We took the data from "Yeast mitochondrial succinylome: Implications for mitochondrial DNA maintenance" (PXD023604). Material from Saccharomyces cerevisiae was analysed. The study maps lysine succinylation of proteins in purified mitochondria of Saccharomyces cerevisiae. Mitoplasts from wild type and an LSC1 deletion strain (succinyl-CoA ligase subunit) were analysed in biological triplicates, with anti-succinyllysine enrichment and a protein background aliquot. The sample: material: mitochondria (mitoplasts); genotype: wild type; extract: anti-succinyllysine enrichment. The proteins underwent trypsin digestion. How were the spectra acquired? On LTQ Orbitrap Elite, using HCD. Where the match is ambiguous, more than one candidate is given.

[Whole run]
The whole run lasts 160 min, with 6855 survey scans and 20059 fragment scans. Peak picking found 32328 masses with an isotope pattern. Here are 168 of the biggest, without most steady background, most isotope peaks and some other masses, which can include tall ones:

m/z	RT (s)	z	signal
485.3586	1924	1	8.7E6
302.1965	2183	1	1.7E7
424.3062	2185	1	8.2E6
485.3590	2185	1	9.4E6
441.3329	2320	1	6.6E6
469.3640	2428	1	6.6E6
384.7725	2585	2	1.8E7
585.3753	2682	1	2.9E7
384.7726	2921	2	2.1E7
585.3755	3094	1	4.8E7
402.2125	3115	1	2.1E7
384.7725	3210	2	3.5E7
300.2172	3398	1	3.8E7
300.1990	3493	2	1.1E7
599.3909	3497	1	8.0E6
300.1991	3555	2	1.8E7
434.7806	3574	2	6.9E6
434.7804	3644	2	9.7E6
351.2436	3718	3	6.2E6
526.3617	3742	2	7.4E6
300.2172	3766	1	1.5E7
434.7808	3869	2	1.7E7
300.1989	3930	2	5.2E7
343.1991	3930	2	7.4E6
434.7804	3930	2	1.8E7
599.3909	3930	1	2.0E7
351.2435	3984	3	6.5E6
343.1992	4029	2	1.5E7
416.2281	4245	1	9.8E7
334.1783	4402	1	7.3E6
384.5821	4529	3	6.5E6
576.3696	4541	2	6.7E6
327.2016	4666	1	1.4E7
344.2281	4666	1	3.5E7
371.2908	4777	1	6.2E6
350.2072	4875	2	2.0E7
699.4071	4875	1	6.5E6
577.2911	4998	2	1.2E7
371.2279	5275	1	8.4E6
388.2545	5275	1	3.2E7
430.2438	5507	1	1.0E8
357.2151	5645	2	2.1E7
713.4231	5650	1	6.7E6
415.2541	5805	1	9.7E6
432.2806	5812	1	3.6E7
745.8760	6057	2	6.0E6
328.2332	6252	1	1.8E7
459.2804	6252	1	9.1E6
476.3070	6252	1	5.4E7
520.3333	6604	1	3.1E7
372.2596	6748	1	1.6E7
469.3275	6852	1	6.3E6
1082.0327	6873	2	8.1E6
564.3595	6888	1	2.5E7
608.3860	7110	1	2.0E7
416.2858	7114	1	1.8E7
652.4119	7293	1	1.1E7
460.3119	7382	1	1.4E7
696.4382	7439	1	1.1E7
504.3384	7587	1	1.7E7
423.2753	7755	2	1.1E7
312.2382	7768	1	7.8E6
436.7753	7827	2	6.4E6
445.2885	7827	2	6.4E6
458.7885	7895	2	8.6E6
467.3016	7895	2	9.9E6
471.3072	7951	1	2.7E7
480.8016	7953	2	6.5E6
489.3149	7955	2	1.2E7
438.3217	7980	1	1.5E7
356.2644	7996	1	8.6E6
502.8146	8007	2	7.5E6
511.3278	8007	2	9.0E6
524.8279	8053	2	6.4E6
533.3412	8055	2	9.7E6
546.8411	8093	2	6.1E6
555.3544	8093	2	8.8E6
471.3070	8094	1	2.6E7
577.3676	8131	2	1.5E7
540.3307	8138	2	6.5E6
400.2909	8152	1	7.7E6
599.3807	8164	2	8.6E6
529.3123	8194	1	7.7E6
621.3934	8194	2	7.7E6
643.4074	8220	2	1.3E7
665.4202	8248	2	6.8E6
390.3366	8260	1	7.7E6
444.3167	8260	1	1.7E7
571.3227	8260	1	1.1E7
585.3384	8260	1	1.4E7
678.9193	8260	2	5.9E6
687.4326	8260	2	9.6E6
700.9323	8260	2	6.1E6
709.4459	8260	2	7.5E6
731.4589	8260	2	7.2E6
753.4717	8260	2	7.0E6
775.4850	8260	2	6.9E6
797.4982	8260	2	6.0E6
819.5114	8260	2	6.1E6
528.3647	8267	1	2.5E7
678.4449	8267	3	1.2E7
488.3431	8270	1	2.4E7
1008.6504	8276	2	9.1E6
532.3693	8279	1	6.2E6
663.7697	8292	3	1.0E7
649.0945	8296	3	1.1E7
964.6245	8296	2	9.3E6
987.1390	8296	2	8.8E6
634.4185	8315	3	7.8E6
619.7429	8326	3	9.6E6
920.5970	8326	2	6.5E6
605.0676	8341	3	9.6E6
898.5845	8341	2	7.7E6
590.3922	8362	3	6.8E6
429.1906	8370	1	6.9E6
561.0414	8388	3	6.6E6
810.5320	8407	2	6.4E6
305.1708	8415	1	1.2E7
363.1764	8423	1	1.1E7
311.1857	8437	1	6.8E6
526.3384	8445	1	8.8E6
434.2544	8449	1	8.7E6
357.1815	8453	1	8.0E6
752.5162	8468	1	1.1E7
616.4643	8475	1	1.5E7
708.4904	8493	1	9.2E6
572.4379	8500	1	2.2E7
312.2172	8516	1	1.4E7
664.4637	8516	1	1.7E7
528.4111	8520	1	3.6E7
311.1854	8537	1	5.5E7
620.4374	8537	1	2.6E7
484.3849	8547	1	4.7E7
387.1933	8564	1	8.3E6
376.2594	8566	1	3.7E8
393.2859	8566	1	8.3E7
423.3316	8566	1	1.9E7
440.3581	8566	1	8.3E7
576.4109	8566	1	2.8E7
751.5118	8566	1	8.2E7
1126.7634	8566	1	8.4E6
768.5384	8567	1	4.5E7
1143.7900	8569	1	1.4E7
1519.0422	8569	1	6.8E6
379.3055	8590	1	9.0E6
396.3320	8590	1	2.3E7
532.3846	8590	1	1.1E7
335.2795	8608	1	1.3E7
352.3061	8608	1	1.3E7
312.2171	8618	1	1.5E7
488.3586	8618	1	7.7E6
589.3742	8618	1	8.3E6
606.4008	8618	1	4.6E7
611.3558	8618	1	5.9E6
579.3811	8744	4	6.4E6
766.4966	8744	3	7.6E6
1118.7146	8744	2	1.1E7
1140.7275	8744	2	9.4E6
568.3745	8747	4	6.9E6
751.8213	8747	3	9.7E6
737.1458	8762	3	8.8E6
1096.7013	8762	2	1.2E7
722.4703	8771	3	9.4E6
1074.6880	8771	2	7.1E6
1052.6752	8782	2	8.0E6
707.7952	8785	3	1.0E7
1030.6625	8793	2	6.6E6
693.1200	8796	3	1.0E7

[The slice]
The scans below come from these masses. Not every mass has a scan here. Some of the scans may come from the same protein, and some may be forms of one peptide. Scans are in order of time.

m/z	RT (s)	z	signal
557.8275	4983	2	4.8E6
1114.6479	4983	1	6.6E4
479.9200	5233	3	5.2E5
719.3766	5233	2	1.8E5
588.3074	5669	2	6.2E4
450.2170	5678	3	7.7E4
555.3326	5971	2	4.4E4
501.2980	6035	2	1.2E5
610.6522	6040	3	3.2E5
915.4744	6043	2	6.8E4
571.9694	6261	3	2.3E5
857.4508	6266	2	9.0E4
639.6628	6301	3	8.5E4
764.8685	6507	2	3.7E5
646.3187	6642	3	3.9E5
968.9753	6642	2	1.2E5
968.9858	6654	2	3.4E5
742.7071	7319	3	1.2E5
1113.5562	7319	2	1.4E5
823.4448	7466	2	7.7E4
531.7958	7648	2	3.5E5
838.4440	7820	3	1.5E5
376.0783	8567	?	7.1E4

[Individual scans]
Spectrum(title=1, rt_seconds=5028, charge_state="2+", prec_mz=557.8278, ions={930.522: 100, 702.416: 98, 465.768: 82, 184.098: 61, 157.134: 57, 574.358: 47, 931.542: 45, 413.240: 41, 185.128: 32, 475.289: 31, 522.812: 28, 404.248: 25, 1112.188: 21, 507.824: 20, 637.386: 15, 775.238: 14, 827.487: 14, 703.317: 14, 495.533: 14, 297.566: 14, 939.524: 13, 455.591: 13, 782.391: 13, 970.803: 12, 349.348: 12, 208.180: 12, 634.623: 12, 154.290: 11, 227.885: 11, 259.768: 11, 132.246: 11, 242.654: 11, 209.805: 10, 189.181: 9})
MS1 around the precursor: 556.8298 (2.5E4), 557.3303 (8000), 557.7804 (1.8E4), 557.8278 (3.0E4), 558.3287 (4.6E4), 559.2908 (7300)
Shortlist: {"ALK(+100.02)QVAGSLK": 0.99}
Fragment assignments: y8 at 930.522; y7 at 702.416; y8++ at 465.768; a2 at 157.134; y6 at 574.358; b3 at 413.240; b2 at 185.128; y5 at 475.289; y4 at 404.248

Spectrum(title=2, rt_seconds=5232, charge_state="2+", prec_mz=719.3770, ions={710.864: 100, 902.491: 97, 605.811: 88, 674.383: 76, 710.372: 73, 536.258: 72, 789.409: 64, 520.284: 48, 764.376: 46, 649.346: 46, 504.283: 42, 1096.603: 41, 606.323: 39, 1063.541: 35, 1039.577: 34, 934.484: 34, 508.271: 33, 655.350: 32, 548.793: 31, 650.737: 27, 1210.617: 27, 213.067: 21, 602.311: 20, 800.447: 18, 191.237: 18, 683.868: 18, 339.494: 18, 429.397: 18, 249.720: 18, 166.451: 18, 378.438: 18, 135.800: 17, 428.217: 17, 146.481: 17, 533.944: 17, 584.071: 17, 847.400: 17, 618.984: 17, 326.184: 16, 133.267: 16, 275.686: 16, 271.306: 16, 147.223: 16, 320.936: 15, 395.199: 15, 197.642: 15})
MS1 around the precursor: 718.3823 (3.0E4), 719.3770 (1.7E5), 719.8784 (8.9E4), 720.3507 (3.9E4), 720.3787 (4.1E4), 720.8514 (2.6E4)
Shortlist: {"AGVNGHLDGIELSR": 0.99}
Fragment assignments: p-NH3++ at 710.864; y8 at 902.491; y11++ at 605.811; y6 at 674.383; p-H2O++ at 710.372; b6 at 536.258; y7 at 789.409; y9++ at 520.284; b8 at 764.376; b7 at 649.346; y4 at 504.283; b11 at 1063.541; y9 at 1039.577; b10 at 934.484; y12++ at 655.350; y10++ at 548.793; y11 at 1210.617; y13++ at 683.868

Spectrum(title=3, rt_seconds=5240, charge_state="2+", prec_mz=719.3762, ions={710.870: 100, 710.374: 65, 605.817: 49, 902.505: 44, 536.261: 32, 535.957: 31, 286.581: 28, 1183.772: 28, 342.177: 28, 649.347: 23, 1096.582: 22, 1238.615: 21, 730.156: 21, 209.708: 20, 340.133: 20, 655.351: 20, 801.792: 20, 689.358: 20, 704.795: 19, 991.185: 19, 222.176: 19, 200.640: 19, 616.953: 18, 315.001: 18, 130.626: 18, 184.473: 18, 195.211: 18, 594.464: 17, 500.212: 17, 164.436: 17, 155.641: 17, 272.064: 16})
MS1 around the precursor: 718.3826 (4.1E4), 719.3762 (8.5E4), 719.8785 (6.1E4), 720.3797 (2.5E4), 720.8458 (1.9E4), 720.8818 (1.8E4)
The same precursor as scan 2 and at about the same time. Recurring here: scan 2's b6, b7, y8, y11++ and y12++.
Shortlist: {"AGVNGHLDGIELSR": 0.80}
Fragment assignments: p-NH3++ at 710.870; p-H2O++ at 710.374; y11++ at 605.817; y8 at 902.505; b6 at 536.261; b4 at 342.177; b7 at 649.347; y10 at 1096.582; y12++ at 655.351

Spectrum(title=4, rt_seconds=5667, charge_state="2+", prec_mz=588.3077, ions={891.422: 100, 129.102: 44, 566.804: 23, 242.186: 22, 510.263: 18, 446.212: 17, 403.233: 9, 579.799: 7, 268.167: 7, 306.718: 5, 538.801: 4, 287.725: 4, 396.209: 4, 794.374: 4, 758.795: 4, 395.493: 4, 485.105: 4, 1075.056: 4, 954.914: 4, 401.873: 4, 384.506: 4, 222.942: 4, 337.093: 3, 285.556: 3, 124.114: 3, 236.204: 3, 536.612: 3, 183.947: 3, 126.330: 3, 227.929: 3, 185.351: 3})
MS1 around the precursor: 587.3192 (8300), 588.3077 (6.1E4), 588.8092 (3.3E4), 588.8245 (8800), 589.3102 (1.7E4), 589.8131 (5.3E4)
Shortlist: none found

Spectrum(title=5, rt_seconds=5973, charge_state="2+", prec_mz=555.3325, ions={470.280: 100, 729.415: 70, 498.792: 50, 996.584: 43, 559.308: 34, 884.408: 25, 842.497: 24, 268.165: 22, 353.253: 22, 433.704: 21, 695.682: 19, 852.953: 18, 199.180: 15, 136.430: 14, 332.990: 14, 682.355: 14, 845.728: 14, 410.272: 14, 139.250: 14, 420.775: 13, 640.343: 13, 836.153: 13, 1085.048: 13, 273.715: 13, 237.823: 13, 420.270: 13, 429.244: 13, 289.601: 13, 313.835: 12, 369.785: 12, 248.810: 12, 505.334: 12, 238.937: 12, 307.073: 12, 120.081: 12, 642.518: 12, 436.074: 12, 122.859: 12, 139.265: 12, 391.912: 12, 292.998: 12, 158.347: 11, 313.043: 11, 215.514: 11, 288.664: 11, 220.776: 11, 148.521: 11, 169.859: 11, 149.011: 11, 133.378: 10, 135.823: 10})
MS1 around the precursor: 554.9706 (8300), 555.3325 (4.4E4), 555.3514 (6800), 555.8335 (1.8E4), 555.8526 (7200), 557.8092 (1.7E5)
Shortlist: {"IGPLGLSPKK(+100.02)": 0.85, "IGPLGLSPK(+100.02)K": 0.15}
The doubt is over which residue is modified.
Fragment assignments (first sequence): y8++ at 470.280; y6 at 729.415; y9++ at 498.792; y9 at 996.584; y4 at 559.308; y7 at 842.497; b3 at 268.165

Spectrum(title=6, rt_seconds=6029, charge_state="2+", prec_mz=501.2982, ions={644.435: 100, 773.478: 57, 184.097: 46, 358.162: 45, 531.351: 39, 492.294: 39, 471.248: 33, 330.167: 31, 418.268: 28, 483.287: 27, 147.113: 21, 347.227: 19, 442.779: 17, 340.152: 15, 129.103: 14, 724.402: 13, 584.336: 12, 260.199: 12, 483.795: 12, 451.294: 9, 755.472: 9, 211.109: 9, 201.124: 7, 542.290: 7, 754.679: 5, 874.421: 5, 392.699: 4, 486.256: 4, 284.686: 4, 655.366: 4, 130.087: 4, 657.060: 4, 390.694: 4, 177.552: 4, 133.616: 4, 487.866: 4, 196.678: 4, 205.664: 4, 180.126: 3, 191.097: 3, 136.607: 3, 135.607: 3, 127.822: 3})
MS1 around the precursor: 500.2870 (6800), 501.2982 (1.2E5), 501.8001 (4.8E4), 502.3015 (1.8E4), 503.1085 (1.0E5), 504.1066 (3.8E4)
Shortlist: {"K(+100.02)ELLASLK": 0.90}
Fragment assignments: y6 at 644.435; y7 at 773.478; b2 at 358.162; y5 at 531.351; p-H2O++ at 492.294; b3 at 471.248; a2 at 330.167; y4 at 418.268; y1 at 147.113; y3 at 347.227; b2-H2O at 340.152; y1-H2O at 129.103; b4 at 584.336; y2 at 260.199; y7-H2O at 755.472; a1 at 201.124; b5 at 655.366; y1-NH3 at 130.087

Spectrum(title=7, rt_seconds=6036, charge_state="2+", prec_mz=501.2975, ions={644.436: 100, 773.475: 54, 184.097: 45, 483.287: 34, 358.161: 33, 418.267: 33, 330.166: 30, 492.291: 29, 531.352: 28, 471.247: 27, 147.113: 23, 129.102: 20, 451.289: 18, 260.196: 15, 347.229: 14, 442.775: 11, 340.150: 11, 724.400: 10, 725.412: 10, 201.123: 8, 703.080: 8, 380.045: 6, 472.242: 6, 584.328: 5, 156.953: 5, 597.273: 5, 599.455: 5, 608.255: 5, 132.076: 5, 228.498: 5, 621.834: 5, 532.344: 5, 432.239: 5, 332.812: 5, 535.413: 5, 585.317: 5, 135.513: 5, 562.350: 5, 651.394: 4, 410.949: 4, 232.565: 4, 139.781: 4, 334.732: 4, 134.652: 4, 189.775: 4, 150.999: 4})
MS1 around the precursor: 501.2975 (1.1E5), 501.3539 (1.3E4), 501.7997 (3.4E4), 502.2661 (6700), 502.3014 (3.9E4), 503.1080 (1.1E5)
The same precursor as scan 6 and at about the same time. Shared peaks include scan 6's b4, y1, y2, y3, y4, y5, y6 and y7.
Shortlist: {"K(+100.02)ELLASLK": 0.90}
Fragment assignments: y6 at 644.436; y7 at 773.475; b2 at 358.161; y4 at 418.267; a2 at 330.166; p-H2O++ at 492.291; y5 at 531.352; b3 at 471.247; y1 at 147.113; y1-H2O at 129.102; y2 at 260.196; y3 at 347.229; b2-H2O at 340.150; a1 at 201.123; b4 at 584.328

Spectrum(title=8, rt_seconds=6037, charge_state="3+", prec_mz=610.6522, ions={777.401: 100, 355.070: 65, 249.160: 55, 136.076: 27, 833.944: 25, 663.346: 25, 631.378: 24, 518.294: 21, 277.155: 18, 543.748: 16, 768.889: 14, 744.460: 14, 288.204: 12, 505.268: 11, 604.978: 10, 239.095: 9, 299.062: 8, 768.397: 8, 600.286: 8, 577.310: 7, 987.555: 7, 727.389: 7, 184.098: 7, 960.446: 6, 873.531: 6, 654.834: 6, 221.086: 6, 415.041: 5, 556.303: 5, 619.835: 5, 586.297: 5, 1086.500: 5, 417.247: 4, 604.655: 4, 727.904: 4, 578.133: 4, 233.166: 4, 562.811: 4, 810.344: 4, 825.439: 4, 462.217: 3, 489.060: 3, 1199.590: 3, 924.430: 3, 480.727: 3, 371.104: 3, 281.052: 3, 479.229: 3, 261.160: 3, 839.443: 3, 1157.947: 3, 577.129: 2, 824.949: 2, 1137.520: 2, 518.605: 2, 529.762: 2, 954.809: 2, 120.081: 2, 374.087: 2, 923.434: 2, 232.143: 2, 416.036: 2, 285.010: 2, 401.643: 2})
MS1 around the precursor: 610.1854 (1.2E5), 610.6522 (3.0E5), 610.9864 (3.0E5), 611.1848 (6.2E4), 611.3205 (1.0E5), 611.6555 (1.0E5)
Shortlist: {"YLK(+100.02)SNHNELLTEIR": 0.90}
Fragment assignments: y12++ at 777.401; a2 at 249.160; immonium Y at 136.076; y13++ at 833.944; y11++ at 663.346; y5 at 631.378; y4 at 518.294; b2 at 277.155; b8++ at 543.748; y12-NH3++ at 768.889; y6 at 744.460; y2 at 288.204; b3 at 505.268; p-NH3+++ at 604.978; y12-H2O++ at 768.397; b9++ at 600.286; y8 at 987.555; y11-NH3++ at 654.834; y13+++ at 556.303; y10++ at 619.835; b8 at 1086.500; y3 at 417.247; p-H2O+++ at 604.655; y9++ at 562.811; y13-NH3++ at 825.439; b9 at 1199.590; b7++ at 479.229; y13-H2O++ at 824.949; y12+++ at 518.605

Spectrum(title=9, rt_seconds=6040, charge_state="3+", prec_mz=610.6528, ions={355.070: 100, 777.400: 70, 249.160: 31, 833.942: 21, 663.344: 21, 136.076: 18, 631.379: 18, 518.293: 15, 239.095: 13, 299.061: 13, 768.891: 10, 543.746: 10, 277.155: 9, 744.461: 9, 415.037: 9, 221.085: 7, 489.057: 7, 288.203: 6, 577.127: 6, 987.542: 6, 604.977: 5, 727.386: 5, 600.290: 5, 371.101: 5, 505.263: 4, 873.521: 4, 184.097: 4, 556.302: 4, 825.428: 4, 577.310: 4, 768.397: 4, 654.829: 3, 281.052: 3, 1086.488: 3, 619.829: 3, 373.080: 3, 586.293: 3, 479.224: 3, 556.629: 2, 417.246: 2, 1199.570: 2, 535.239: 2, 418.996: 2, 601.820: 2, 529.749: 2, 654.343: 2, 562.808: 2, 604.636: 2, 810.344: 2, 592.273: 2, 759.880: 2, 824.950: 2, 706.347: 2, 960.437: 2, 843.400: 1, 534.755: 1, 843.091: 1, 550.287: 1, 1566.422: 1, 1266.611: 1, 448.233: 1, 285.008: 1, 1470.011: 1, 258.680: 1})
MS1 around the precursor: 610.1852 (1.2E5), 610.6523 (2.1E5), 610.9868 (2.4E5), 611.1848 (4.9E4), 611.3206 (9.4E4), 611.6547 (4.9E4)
The same precursor as scan 8 and at about the same time. Recurring here: scan 8's y5, y6, y8, y9++, y10++, y11++, y12++ and y13++.
Shortlist: {"YLK(+100.02)SNHNELLTEIR": 0.90}
Fragment assignments: y12++ at 777.400; a2 at 249.160; y13++ at 833.942; y11++ at 663.344; immonium Y at 136.076; y5 at 631.379; y4 at 518.293; y12-NH3++ at 768.891; b8++ at 543.746; b2 at 277.155; y6 at 744.461; y2 at 288.203; y8 at 987.542; p-NH3+++ at 604.977; b9++ at 600.290; b3 at 505.263; y13-NH3++ at 825.428; y12-H2O++ at 768.397; y11-NH3++ at 654.829; b8 at 1086.488; y10++ at 619.829; b7++ at 479.224; y3 at 417.246; b9 at 1199.570; y11-H2O++ at 654.343; y9++ at 562.808; b5 at 706.347; b6 at 843.400

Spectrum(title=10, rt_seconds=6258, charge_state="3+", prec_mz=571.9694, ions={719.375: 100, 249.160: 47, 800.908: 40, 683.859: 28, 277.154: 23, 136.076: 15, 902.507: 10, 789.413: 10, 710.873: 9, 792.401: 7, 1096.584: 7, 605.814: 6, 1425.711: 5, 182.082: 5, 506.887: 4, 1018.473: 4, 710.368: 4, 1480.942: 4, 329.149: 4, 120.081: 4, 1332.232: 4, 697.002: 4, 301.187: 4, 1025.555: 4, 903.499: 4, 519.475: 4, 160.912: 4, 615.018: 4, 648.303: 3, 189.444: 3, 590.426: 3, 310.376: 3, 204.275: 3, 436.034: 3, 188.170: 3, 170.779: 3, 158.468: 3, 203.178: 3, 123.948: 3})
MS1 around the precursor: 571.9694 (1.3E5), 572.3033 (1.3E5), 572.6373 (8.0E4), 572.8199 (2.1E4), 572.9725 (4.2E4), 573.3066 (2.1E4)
Compared with scan 2, this peptide measures about 276.15 Da heavier. Shared peaks include that scan's y7, y8 and y13++.
Shortlist: {"IYAGVNGHLDGIELSR": 0.90}
Fragment assignments: y14++ at 719.375; a2 at 249.160; y15++ at 800.908; y13++ at 683.859; b2 at 277.154; immonium Y at 136.076; y8 at 902.507; y7 at 789.413; y14-NH3++ at 710.873; y15-NH3++ at 792.401; y10 at 1096.584; b12++ at 605.814; y14-H2O++ at 710.368

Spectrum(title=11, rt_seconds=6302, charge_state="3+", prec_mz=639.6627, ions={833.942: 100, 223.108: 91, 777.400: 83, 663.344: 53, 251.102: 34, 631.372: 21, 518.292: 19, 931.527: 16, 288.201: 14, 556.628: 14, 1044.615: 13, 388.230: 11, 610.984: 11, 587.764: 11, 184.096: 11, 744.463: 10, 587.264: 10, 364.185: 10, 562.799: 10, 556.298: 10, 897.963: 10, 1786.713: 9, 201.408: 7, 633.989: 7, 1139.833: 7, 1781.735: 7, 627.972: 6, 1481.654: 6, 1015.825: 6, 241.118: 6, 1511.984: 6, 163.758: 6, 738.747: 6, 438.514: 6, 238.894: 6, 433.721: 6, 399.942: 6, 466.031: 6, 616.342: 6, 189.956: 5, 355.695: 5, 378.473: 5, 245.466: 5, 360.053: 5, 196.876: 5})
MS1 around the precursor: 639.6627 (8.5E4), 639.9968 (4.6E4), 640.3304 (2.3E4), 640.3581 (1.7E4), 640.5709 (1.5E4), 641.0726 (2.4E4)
Against scan 9, this peptide measures about 87.03 Da heavier. The peaks in common include scan 9's y2, y4, y5, y6, y9++, y11++, y12++ and y13++. Shifted by that mass, divided by the ion's charge: scan 9's b2 to 364.185 (b3 here), b8++ to 587.264 (b9++ here).
Shortlist: {"SYLK(+100.02)SNHNELLTEIR": 0.90}
Fragment assignments: y13++ at 833.942; a2 at 223.108; y12++ at 777.400; y11++ at 663.344; b2 at 251.102; y5 at 631.372; y4 at 518.292; y2 at 288.201; y13+++ isotope at 556.628; b9++ isotope at 587.764; y6 at 744.463; b9++ at 587.264; b3 at 364.185; y9++ at 562.799; y13+++ at 556.298; p-NH3+++ at 633.989

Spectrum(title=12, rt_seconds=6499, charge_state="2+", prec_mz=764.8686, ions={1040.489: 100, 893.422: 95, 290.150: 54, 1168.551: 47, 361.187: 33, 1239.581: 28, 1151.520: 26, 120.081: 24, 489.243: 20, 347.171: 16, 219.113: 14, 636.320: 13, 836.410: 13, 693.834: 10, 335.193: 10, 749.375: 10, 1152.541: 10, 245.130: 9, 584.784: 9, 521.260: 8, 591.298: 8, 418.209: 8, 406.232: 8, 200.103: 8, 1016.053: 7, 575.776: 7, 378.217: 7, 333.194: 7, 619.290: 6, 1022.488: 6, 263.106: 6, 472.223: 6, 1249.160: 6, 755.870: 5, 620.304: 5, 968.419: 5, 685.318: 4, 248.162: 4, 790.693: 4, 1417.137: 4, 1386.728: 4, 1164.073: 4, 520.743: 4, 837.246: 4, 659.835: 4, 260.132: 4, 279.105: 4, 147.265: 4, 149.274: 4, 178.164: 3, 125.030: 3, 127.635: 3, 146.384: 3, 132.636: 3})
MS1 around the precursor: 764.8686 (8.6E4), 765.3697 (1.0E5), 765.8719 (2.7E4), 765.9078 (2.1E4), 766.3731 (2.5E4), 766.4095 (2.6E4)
Shortlist: {"AAFAQFGSDLDASTK": 0.99}
Fragment assignments: y10 at 1040.489; y9 at 893.422; b3 at 290.150; y11 at 1168.551; b4 at 361.187; y12 at 1239.581; y11-NH3 at 1151.520; immonium F at 120.081; b5 at 489.243; int FAQ at 347.171; int AF at 219.113; b6 at 636.320; y8 at 836.410; y13++ at 693.834; y3 at 335.193; y7 at 749.375; y11++ at 584.784; y5 at 521.260; int AFAQ at 418.209; y4 at 406.232; int AQ at 200.103; y11-H2O++ at 575.776; a4 at 333.194; b6-NH3 at 619.290; y10-H2O at 1022.488; b5-NH3 at 472.223; p-H2O++ at 755.870; y12++ at 620.304; y13-NH3++ at 685.318; y2 at 248.162; y10++ at 520.743

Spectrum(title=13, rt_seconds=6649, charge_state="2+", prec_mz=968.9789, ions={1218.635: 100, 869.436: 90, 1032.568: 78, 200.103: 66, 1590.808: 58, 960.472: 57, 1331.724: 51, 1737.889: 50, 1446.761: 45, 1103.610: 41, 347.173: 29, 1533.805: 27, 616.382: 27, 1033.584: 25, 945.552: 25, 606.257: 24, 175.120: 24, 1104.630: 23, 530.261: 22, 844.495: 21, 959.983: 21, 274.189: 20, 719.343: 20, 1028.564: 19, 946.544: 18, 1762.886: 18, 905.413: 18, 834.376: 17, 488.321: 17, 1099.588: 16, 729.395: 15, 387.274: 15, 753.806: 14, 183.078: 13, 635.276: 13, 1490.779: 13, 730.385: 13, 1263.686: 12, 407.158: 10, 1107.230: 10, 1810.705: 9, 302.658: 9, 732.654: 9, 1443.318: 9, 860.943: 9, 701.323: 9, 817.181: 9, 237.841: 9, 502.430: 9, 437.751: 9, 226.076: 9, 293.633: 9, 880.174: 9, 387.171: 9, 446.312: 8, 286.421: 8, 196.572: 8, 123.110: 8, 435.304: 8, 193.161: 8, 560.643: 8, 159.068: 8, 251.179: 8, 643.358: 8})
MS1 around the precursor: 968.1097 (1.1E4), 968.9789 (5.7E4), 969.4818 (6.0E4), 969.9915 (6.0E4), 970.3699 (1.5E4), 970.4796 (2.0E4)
Shortlist: {"AQFGSDLDASTK(+100.02)QTLVR": 0.90}
Fragment assignments: y10 at 1218.635; y15++ at 869.436; y8 at 1032.568; b2 at 200.103; y14 at 1590.808; p-NH3++ at 960.472; y11 at 1331.724; y15 at 1737.889; y12 at 1446.761; y9 at 1103.610; b3 at 347.173; y13 at 1533.805; y5 at 616.382; y7 at 945.552; b6 at 606.257; y1 at 175.120; y6 at 844.495; p-H2O++ at 959.983; y2 at 274.189; b7 at 719.343; b16 at 1762.886; b9 at 905.413; b8 at 834.376; y4 at 488.321; y3 at 387.274; b2-NH3 at 183.078; int FGSD at 407.158; y15-NH3++ at 860.943; b7-H2O at 701.323; b4-NH3 at 387.171

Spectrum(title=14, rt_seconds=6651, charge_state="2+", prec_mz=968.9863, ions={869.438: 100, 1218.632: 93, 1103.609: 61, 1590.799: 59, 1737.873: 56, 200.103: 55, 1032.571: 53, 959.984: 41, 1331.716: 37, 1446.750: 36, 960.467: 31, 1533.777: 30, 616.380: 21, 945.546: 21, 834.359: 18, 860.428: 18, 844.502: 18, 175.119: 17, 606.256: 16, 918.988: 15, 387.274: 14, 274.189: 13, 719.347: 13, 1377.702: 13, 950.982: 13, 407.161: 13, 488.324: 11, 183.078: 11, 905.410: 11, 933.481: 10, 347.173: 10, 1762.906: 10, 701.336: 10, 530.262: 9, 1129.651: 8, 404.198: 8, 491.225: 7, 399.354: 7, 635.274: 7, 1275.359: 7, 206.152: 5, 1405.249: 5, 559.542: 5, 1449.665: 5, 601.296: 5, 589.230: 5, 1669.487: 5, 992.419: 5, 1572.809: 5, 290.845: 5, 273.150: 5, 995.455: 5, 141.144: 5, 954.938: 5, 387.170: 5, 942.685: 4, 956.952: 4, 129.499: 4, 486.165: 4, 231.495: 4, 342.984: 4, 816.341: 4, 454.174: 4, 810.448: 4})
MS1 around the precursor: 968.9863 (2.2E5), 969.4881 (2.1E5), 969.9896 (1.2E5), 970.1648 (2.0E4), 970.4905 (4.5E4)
Same precursor as scan 13 and at about the same time. Shared peaks include that scan's y9, y10, y11, y12, y13, y14, y15 and y15++.
Shortlist: {"AQFGSDLDASTK(+100.02)QTLVR": 0.90}
Fragment assignments: y15++ at 869.438; y10 at 1218.632; y9 at 1103.609; y14 at 1590.799; y15 at 1737.873; b2 at 200.103; y8 at 1032.571; p-H2O++ at 959.984; y11 at 1331.716; y12 at 1446.750; p-NH3++ at 960.467; y13 at 1533.777; y5 at 616.380; y7 at 945.546; b8 at 834.359; y15-H2O++ at 860.428; y6 at 844.502; y1 at 175.119; b6 at 606.256; y3 at 387.274; y2 at 274.189; b7 at 719.347; int FGSD at 407.161; y4 at 488.324; b2-NH3 at 183.078; b9 at 905.410; y16++ at 933.481; b3 at 347.173; b7-H2O at 701.336; b4 at 404.198; b5 at 491.225; b13 at 1449.665; y10-NH3++ at 601.296; b6-NH3 at 589.230; b10 at 992.419; y14-H2O at 1572.809; b4-NH3 at 387.170; b8-H2O at 816.341

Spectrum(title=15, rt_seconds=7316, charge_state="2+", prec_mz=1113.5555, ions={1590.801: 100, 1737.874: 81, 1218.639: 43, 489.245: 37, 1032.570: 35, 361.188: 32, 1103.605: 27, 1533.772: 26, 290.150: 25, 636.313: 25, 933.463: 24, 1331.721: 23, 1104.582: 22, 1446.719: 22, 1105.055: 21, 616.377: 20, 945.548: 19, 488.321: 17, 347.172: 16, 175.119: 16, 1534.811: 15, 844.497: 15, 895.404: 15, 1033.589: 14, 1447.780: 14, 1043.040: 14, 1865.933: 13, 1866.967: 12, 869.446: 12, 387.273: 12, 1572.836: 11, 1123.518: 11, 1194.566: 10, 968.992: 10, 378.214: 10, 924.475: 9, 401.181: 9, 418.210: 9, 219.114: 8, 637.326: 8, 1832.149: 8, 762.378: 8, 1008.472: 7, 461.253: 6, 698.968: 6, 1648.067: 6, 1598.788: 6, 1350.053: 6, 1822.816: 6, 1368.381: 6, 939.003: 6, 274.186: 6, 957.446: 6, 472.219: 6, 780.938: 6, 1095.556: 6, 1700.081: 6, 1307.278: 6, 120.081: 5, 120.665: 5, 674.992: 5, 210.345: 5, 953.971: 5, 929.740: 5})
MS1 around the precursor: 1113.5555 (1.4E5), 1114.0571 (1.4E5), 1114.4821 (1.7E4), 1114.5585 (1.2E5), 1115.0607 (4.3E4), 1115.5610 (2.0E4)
Against scan 14, this peptide measures about 289.14 Da heavier. The peaks in common include scan 14's y10, y11, y12, y13, y14, y15, y15++ and y16++. Shifted by that mass: scan 14's b2 to 489.245 (b5 here), b3 to 636.313 (b6 here), b6 to 895.404 (b9 here), b7 to 1008.472 (b10 here), b8 to 1123.518 (b11 here).
Shortlist: {"AAFAQFGSDLDASTK(+100.02)QTLVR": 0.90}
Fragment assignments: y14 at 1590.801; y15 at 1737.874; y10 at 1218.639; b5 at 489.245; y8 at 1032.570; b4 at 361.188; y9 at 1103.605; y13 at 1533.772; b3 at 290.150; b6 at 636.313; y16++ at 933.463; y11 at 1331.721; y12 at 1446.719; p-NH3++ at 1105.055; y5 at 616.377; y7 at 945.548; y4 at 488.321; int FAQ at 347.172; y1 at 175.119; y6 at 844.497; b9 at 895.404; y16 at 1865.933; y15++ at 869.446; y3 at 387.273; b11 at 1123.518; b12 at 1194.566; y17++ at 968.992; y16-H2O++ at 924.475; int AFAQ at 418.210; int AF at 219.114; b10 at 1008.472; a5 at 461.253; b17-NH3 at 1822.816; y2 at 274.186; b5-NH3 at 472.219; immonium F at 120.081

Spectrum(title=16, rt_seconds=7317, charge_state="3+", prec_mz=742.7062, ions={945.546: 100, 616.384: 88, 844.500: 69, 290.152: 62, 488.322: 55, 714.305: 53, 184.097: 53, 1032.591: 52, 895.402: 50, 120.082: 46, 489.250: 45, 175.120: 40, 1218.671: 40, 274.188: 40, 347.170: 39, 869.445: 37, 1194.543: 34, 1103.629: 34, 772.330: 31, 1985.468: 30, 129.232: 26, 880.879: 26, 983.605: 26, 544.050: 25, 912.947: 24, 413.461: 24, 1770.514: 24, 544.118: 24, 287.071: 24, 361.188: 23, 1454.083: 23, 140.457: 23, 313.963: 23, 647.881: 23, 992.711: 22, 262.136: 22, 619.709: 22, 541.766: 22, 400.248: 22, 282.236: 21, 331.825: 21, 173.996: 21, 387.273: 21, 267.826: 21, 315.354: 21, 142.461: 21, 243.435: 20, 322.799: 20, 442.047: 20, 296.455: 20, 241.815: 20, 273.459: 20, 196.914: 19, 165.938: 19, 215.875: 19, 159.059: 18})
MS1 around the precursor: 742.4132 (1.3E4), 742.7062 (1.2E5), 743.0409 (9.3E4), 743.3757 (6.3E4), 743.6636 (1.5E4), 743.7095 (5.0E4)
Same neutral mass as scan 15, at another charge and at about the same time. Shared peaks include scan 15's y3, y4, y5, y6, y7, y8, y9 and y15++.
Shortlist: {"AAFAQFGSDLDASTK(+100.02)QTLVR": 0.90}
Fragment assignments: y7 at 945.546; y5 at 616.384; y6 at 844.500; b3 at 290.152; y4 at 488.322; y8 at 1032.591; b9 at 895.402; immonium F at 120.082; b5 at 489.250; y1 at 175.120; y2 at 274.188; y15++ at 869.445; b12 at 1194.543; y9 at 1103.629; b4 at 361.188; y3 at 387.273

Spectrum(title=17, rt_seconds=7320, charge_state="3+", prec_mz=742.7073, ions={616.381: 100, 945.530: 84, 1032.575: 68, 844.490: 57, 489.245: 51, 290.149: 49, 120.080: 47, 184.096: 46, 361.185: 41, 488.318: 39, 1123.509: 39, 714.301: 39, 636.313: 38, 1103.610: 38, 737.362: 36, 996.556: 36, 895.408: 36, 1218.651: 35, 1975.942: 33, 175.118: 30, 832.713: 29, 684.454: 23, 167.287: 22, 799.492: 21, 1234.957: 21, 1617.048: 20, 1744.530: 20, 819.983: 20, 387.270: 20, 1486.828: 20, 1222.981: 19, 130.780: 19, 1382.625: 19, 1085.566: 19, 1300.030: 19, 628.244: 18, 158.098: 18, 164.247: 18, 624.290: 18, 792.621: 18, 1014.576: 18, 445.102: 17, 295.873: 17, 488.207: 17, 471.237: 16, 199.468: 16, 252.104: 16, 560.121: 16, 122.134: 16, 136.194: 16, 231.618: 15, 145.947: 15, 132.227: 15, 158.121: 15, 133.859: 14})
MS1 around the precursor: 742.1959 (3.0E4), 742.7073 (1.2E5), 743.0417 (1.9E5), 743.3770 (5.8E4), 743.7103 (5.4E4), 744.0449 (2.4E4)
The same precursor as scan 16 and at about the same time. The peaks in common include scan 16's y1, y3, y4, y5, y6, y7, y8 and y9.
Shortlist: {"AAFAQFGSDLDASTK(+100.02)QTLVR": 0.90}
Fragment assignments: y5 at 616.381; y7 at 945.530; y8 at 1032.575; y6 at 844.490; b5 at 489.245; b3 at 290.149; immonium F at 120.080; b4 at 361.185; y4 at 488.318; b11 at 1123.509; b6 at 636.313; y9 at 1103.610; b9 at 895.408; y10 at 1218.651; y1 at 175.118; y3 at 387.270; b14 at 1382.625; y8-H2O at 1014.576; b5-H2O at 471.237

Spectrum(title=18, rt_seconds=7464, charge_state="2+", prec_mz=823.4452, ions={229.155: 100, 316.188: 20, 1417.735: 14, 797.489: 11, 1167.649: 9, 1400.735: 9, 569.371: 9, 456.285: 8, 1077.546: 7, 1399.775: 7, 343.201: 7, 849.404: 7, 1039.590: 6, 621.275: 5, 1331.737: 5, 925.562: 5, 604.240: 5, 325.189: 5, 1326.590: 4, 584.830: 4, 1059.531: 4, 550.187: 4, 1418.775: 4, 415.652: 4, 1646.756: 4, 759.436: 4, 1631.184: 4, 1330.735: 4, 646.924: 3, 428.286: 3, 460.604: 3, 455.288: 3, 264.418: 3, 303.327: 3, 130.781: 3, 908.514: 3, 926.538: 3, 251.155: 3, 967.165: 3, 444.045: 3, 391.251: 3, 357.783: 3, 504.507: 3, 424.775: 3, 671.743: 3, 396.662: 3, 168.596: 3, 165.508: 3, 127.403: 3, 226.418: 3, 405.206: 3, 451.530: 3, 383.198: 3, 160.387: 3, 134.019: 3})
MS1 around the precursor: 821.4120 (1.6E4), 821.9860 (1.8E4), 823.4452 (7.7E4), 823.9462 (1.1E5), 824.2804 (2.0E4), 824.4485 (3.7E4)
Shortlist: {"LTQLLK(+100.02)QNQYSPL": 0.90}
Fragment assignments: y2 at 229.155; y3 at 316.188; b11 at 1417.735; b6 at 797.489; b9 at 1167.649; b11-NH3 at 1400.735; b5 at 569.371; b4 at 456.285; y8 at 1077.546; b3 at 343.201; y7 at 849.404; b8 at 1039.590; b10 isotope at 1331.737; b3-H2O at 325.189; y8-H2O at 1059.531; b10 at 1330.735; int LLK(+100.02) at 455.288; b7-NH3 at 908.514

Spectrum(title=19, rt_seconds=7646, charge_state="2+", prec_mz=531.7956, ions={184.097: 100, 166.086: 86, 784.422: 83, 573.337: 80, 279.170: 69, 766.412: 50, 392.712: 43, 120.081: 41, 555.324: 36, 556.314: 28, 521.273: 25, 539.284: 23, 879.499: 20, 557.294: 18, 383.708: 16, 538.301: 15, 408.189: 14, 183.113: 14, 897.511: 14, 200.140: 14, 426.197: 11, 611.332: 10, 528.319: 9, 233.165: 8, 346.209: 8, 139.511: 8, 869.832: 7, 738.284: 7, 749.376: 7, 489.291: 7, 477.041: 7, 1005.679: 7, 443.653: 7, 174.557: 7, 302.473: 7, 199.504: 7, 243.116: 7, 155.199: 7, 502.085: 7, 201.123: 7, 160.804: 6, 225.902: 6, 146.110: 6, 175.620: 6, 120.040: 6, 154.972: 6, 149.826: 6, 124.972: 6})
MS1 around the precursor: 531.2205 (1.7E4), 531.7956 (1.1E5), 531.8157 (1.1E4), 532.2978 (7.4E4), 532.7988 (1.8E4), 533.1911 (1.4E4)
Shortlist: {"QVAGSLK(+100.02)LF": 0.40}
Fragment assignments: y1 at 166.086; b7 at 784.422; y2 at 279.170; b7-H2O at 766.412; b7++ at 392.712; immonium F at 120.081; b6 at 556.314; b6-NH3 at 539.284; b8-H2O at 879.499; b7-H2O++ at 383.708; b6-H2O at 538.301; int SL-H2O at 183.113; b8 at 897.511; a2 at 200.140; b5-NH3 at 426.197; a6 at 528.319; int SL at 201.123

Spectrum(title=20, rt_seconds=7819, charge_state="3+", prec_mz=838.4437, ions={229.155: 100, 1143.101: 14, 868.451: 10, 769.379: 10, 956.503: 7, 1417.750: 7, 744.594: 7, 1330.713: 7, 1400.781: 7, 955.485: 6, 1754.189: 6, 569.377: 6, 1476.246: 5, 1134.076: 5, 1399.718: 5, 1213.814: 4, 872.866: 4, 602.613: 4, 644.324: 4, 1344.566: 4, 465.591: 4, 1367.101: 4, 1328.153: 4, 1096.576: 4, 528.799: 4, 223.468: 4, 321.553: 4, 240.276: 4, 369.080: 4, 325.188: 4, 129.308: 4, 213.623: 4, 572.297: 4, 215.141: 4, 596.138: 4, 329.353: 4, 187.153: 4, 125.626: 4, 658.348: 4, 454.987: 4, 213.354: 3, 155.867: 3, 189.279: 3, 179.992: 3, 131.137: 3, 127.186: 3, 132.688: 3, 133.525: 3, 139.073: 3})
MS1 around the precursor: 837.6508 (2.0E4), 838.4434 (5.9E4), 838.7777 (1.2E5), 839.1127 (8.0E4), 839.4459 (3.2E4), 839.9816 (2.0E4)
Shortlist: {"LTQLLK(+100.02)QNQYSPLATEEQVPL": 0.40}
Fragment assignments: y2 at 229.155; b19++ at 1143.101; y8-H2O at 868.451; b16-NH3++ at 956.503; b11 at 1417.750; b10 at 1330.713; b5 at 569.377; b19-H2O++ at 1134.076; b11-H2O at 1399.718; b3-H2O at 325.188; b2 at 215.141

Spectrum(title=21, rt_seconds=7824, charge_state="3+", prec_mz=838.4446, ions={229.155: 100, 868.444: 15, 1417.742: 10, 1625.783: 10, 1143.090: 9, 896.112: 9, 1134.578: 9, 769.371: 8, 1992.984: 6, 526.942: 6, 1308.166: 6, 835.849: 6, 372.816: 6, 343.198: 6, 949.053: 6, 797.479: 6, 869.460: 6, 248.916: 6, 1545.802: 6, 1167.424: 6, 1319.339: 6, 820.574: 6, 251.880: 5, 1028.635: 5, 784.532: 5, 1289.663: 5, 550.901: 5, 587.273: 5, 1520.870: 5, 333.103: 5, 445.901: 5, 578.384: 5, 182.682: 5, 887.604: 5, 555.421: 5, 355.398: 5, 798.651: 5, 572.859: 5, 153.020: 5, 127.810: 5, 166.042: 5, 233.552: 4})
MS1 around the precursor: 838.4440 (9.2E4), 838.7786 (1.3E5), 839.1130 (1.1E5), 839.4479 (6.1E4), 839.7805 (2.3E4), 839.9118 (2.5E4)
Shortlist: {"LTQLLK(+100.02)QNQYSPLATEEQVPL": 0.40}
Fragment assignments: y2 at 229.155; y8-H2O at 868.444; b11 at 1417.742; b19++ at 1143.090; b19-NH3++ at 1134.578; b3 at 343.198; b6 at 797.479

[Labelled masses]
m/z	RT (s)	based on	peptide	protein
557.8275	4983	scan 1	ALK(+100.02)QVAGSLK	ATP1
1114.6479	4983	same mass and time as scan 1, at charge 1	ALK(+100.02)QVAGSLK	ATP1
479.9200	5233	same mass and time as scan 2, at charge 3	AGVNGHLDGIELSR	ATP1
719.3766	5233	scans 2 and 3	AGVNGHLDGIELSR	ATP1
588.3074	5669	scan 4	no label	-
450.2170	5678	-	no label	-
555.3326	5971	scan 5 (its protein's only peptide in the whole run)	IGPLGLSPKK(+100.02) (site uncertain)	RPL12A (rests on one peptide)
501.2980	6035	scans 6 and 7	K(+100.02)ELLASLK	ATP1
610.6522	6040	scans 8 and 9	YLK(+100.02)SNHNELLTEIR	ATP1
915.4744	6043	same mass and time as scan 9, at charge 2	YLK(+100.02)SNHNELLTEIR	ATP1
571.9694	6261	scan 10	IYAGVNGHLDGIELSR	ATP1
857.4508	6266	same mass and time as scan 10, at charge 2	IYAGVNGHLDGIELSR	ATP1
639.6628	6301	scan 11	SYLK(+100.02)SNHNELLTEIR	ATP1
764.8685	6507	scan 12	AAFAQFGSDLDASTK	ATP1
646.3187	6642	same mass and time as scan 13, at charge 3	AQFGSDLDASTK(+100.02)QTLVR	ATP1
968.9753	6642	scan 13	AQFGSDLDASTK(+100.02)QTLVR	ATP1
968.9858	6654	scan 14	AQFGSDLDASTK(+100.02)QTLVR	ATP1
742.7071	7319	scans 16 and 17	AAFAQFGSDLDASTK(+100.02)QTLVR	ATP1
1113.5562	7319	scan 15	AAFAQFGSDLDASTK(+100.02)QTLVR	ATP1
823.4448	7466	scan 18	LTQLLK(+100.02)QNQYSPL	ATP1
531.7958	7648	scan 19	QVAGSLK(+100.02)LF (only a guess)	ATP1, if the peptide is right
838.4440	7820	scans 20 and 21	LTQLLK(+100.02)QNQYSPLATEEQVPL (only a guess)	ATP1, if the peptide is right
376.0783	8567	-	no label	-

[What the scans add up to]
- Scans 1, 2, 6, 7, 8, 9, 10, 11, 12, 13, 14, 15, 16, 17 and 18: 10 peptides of ATP synthase subunit alpha, mitochondrial (ATP1, P07251). These scans cover residues 419-428, 438-457, 461-473, 482-497, 507-521 and 528-535 of its 545 residues. Scans 3, 19, 20 and 21 may belong here too.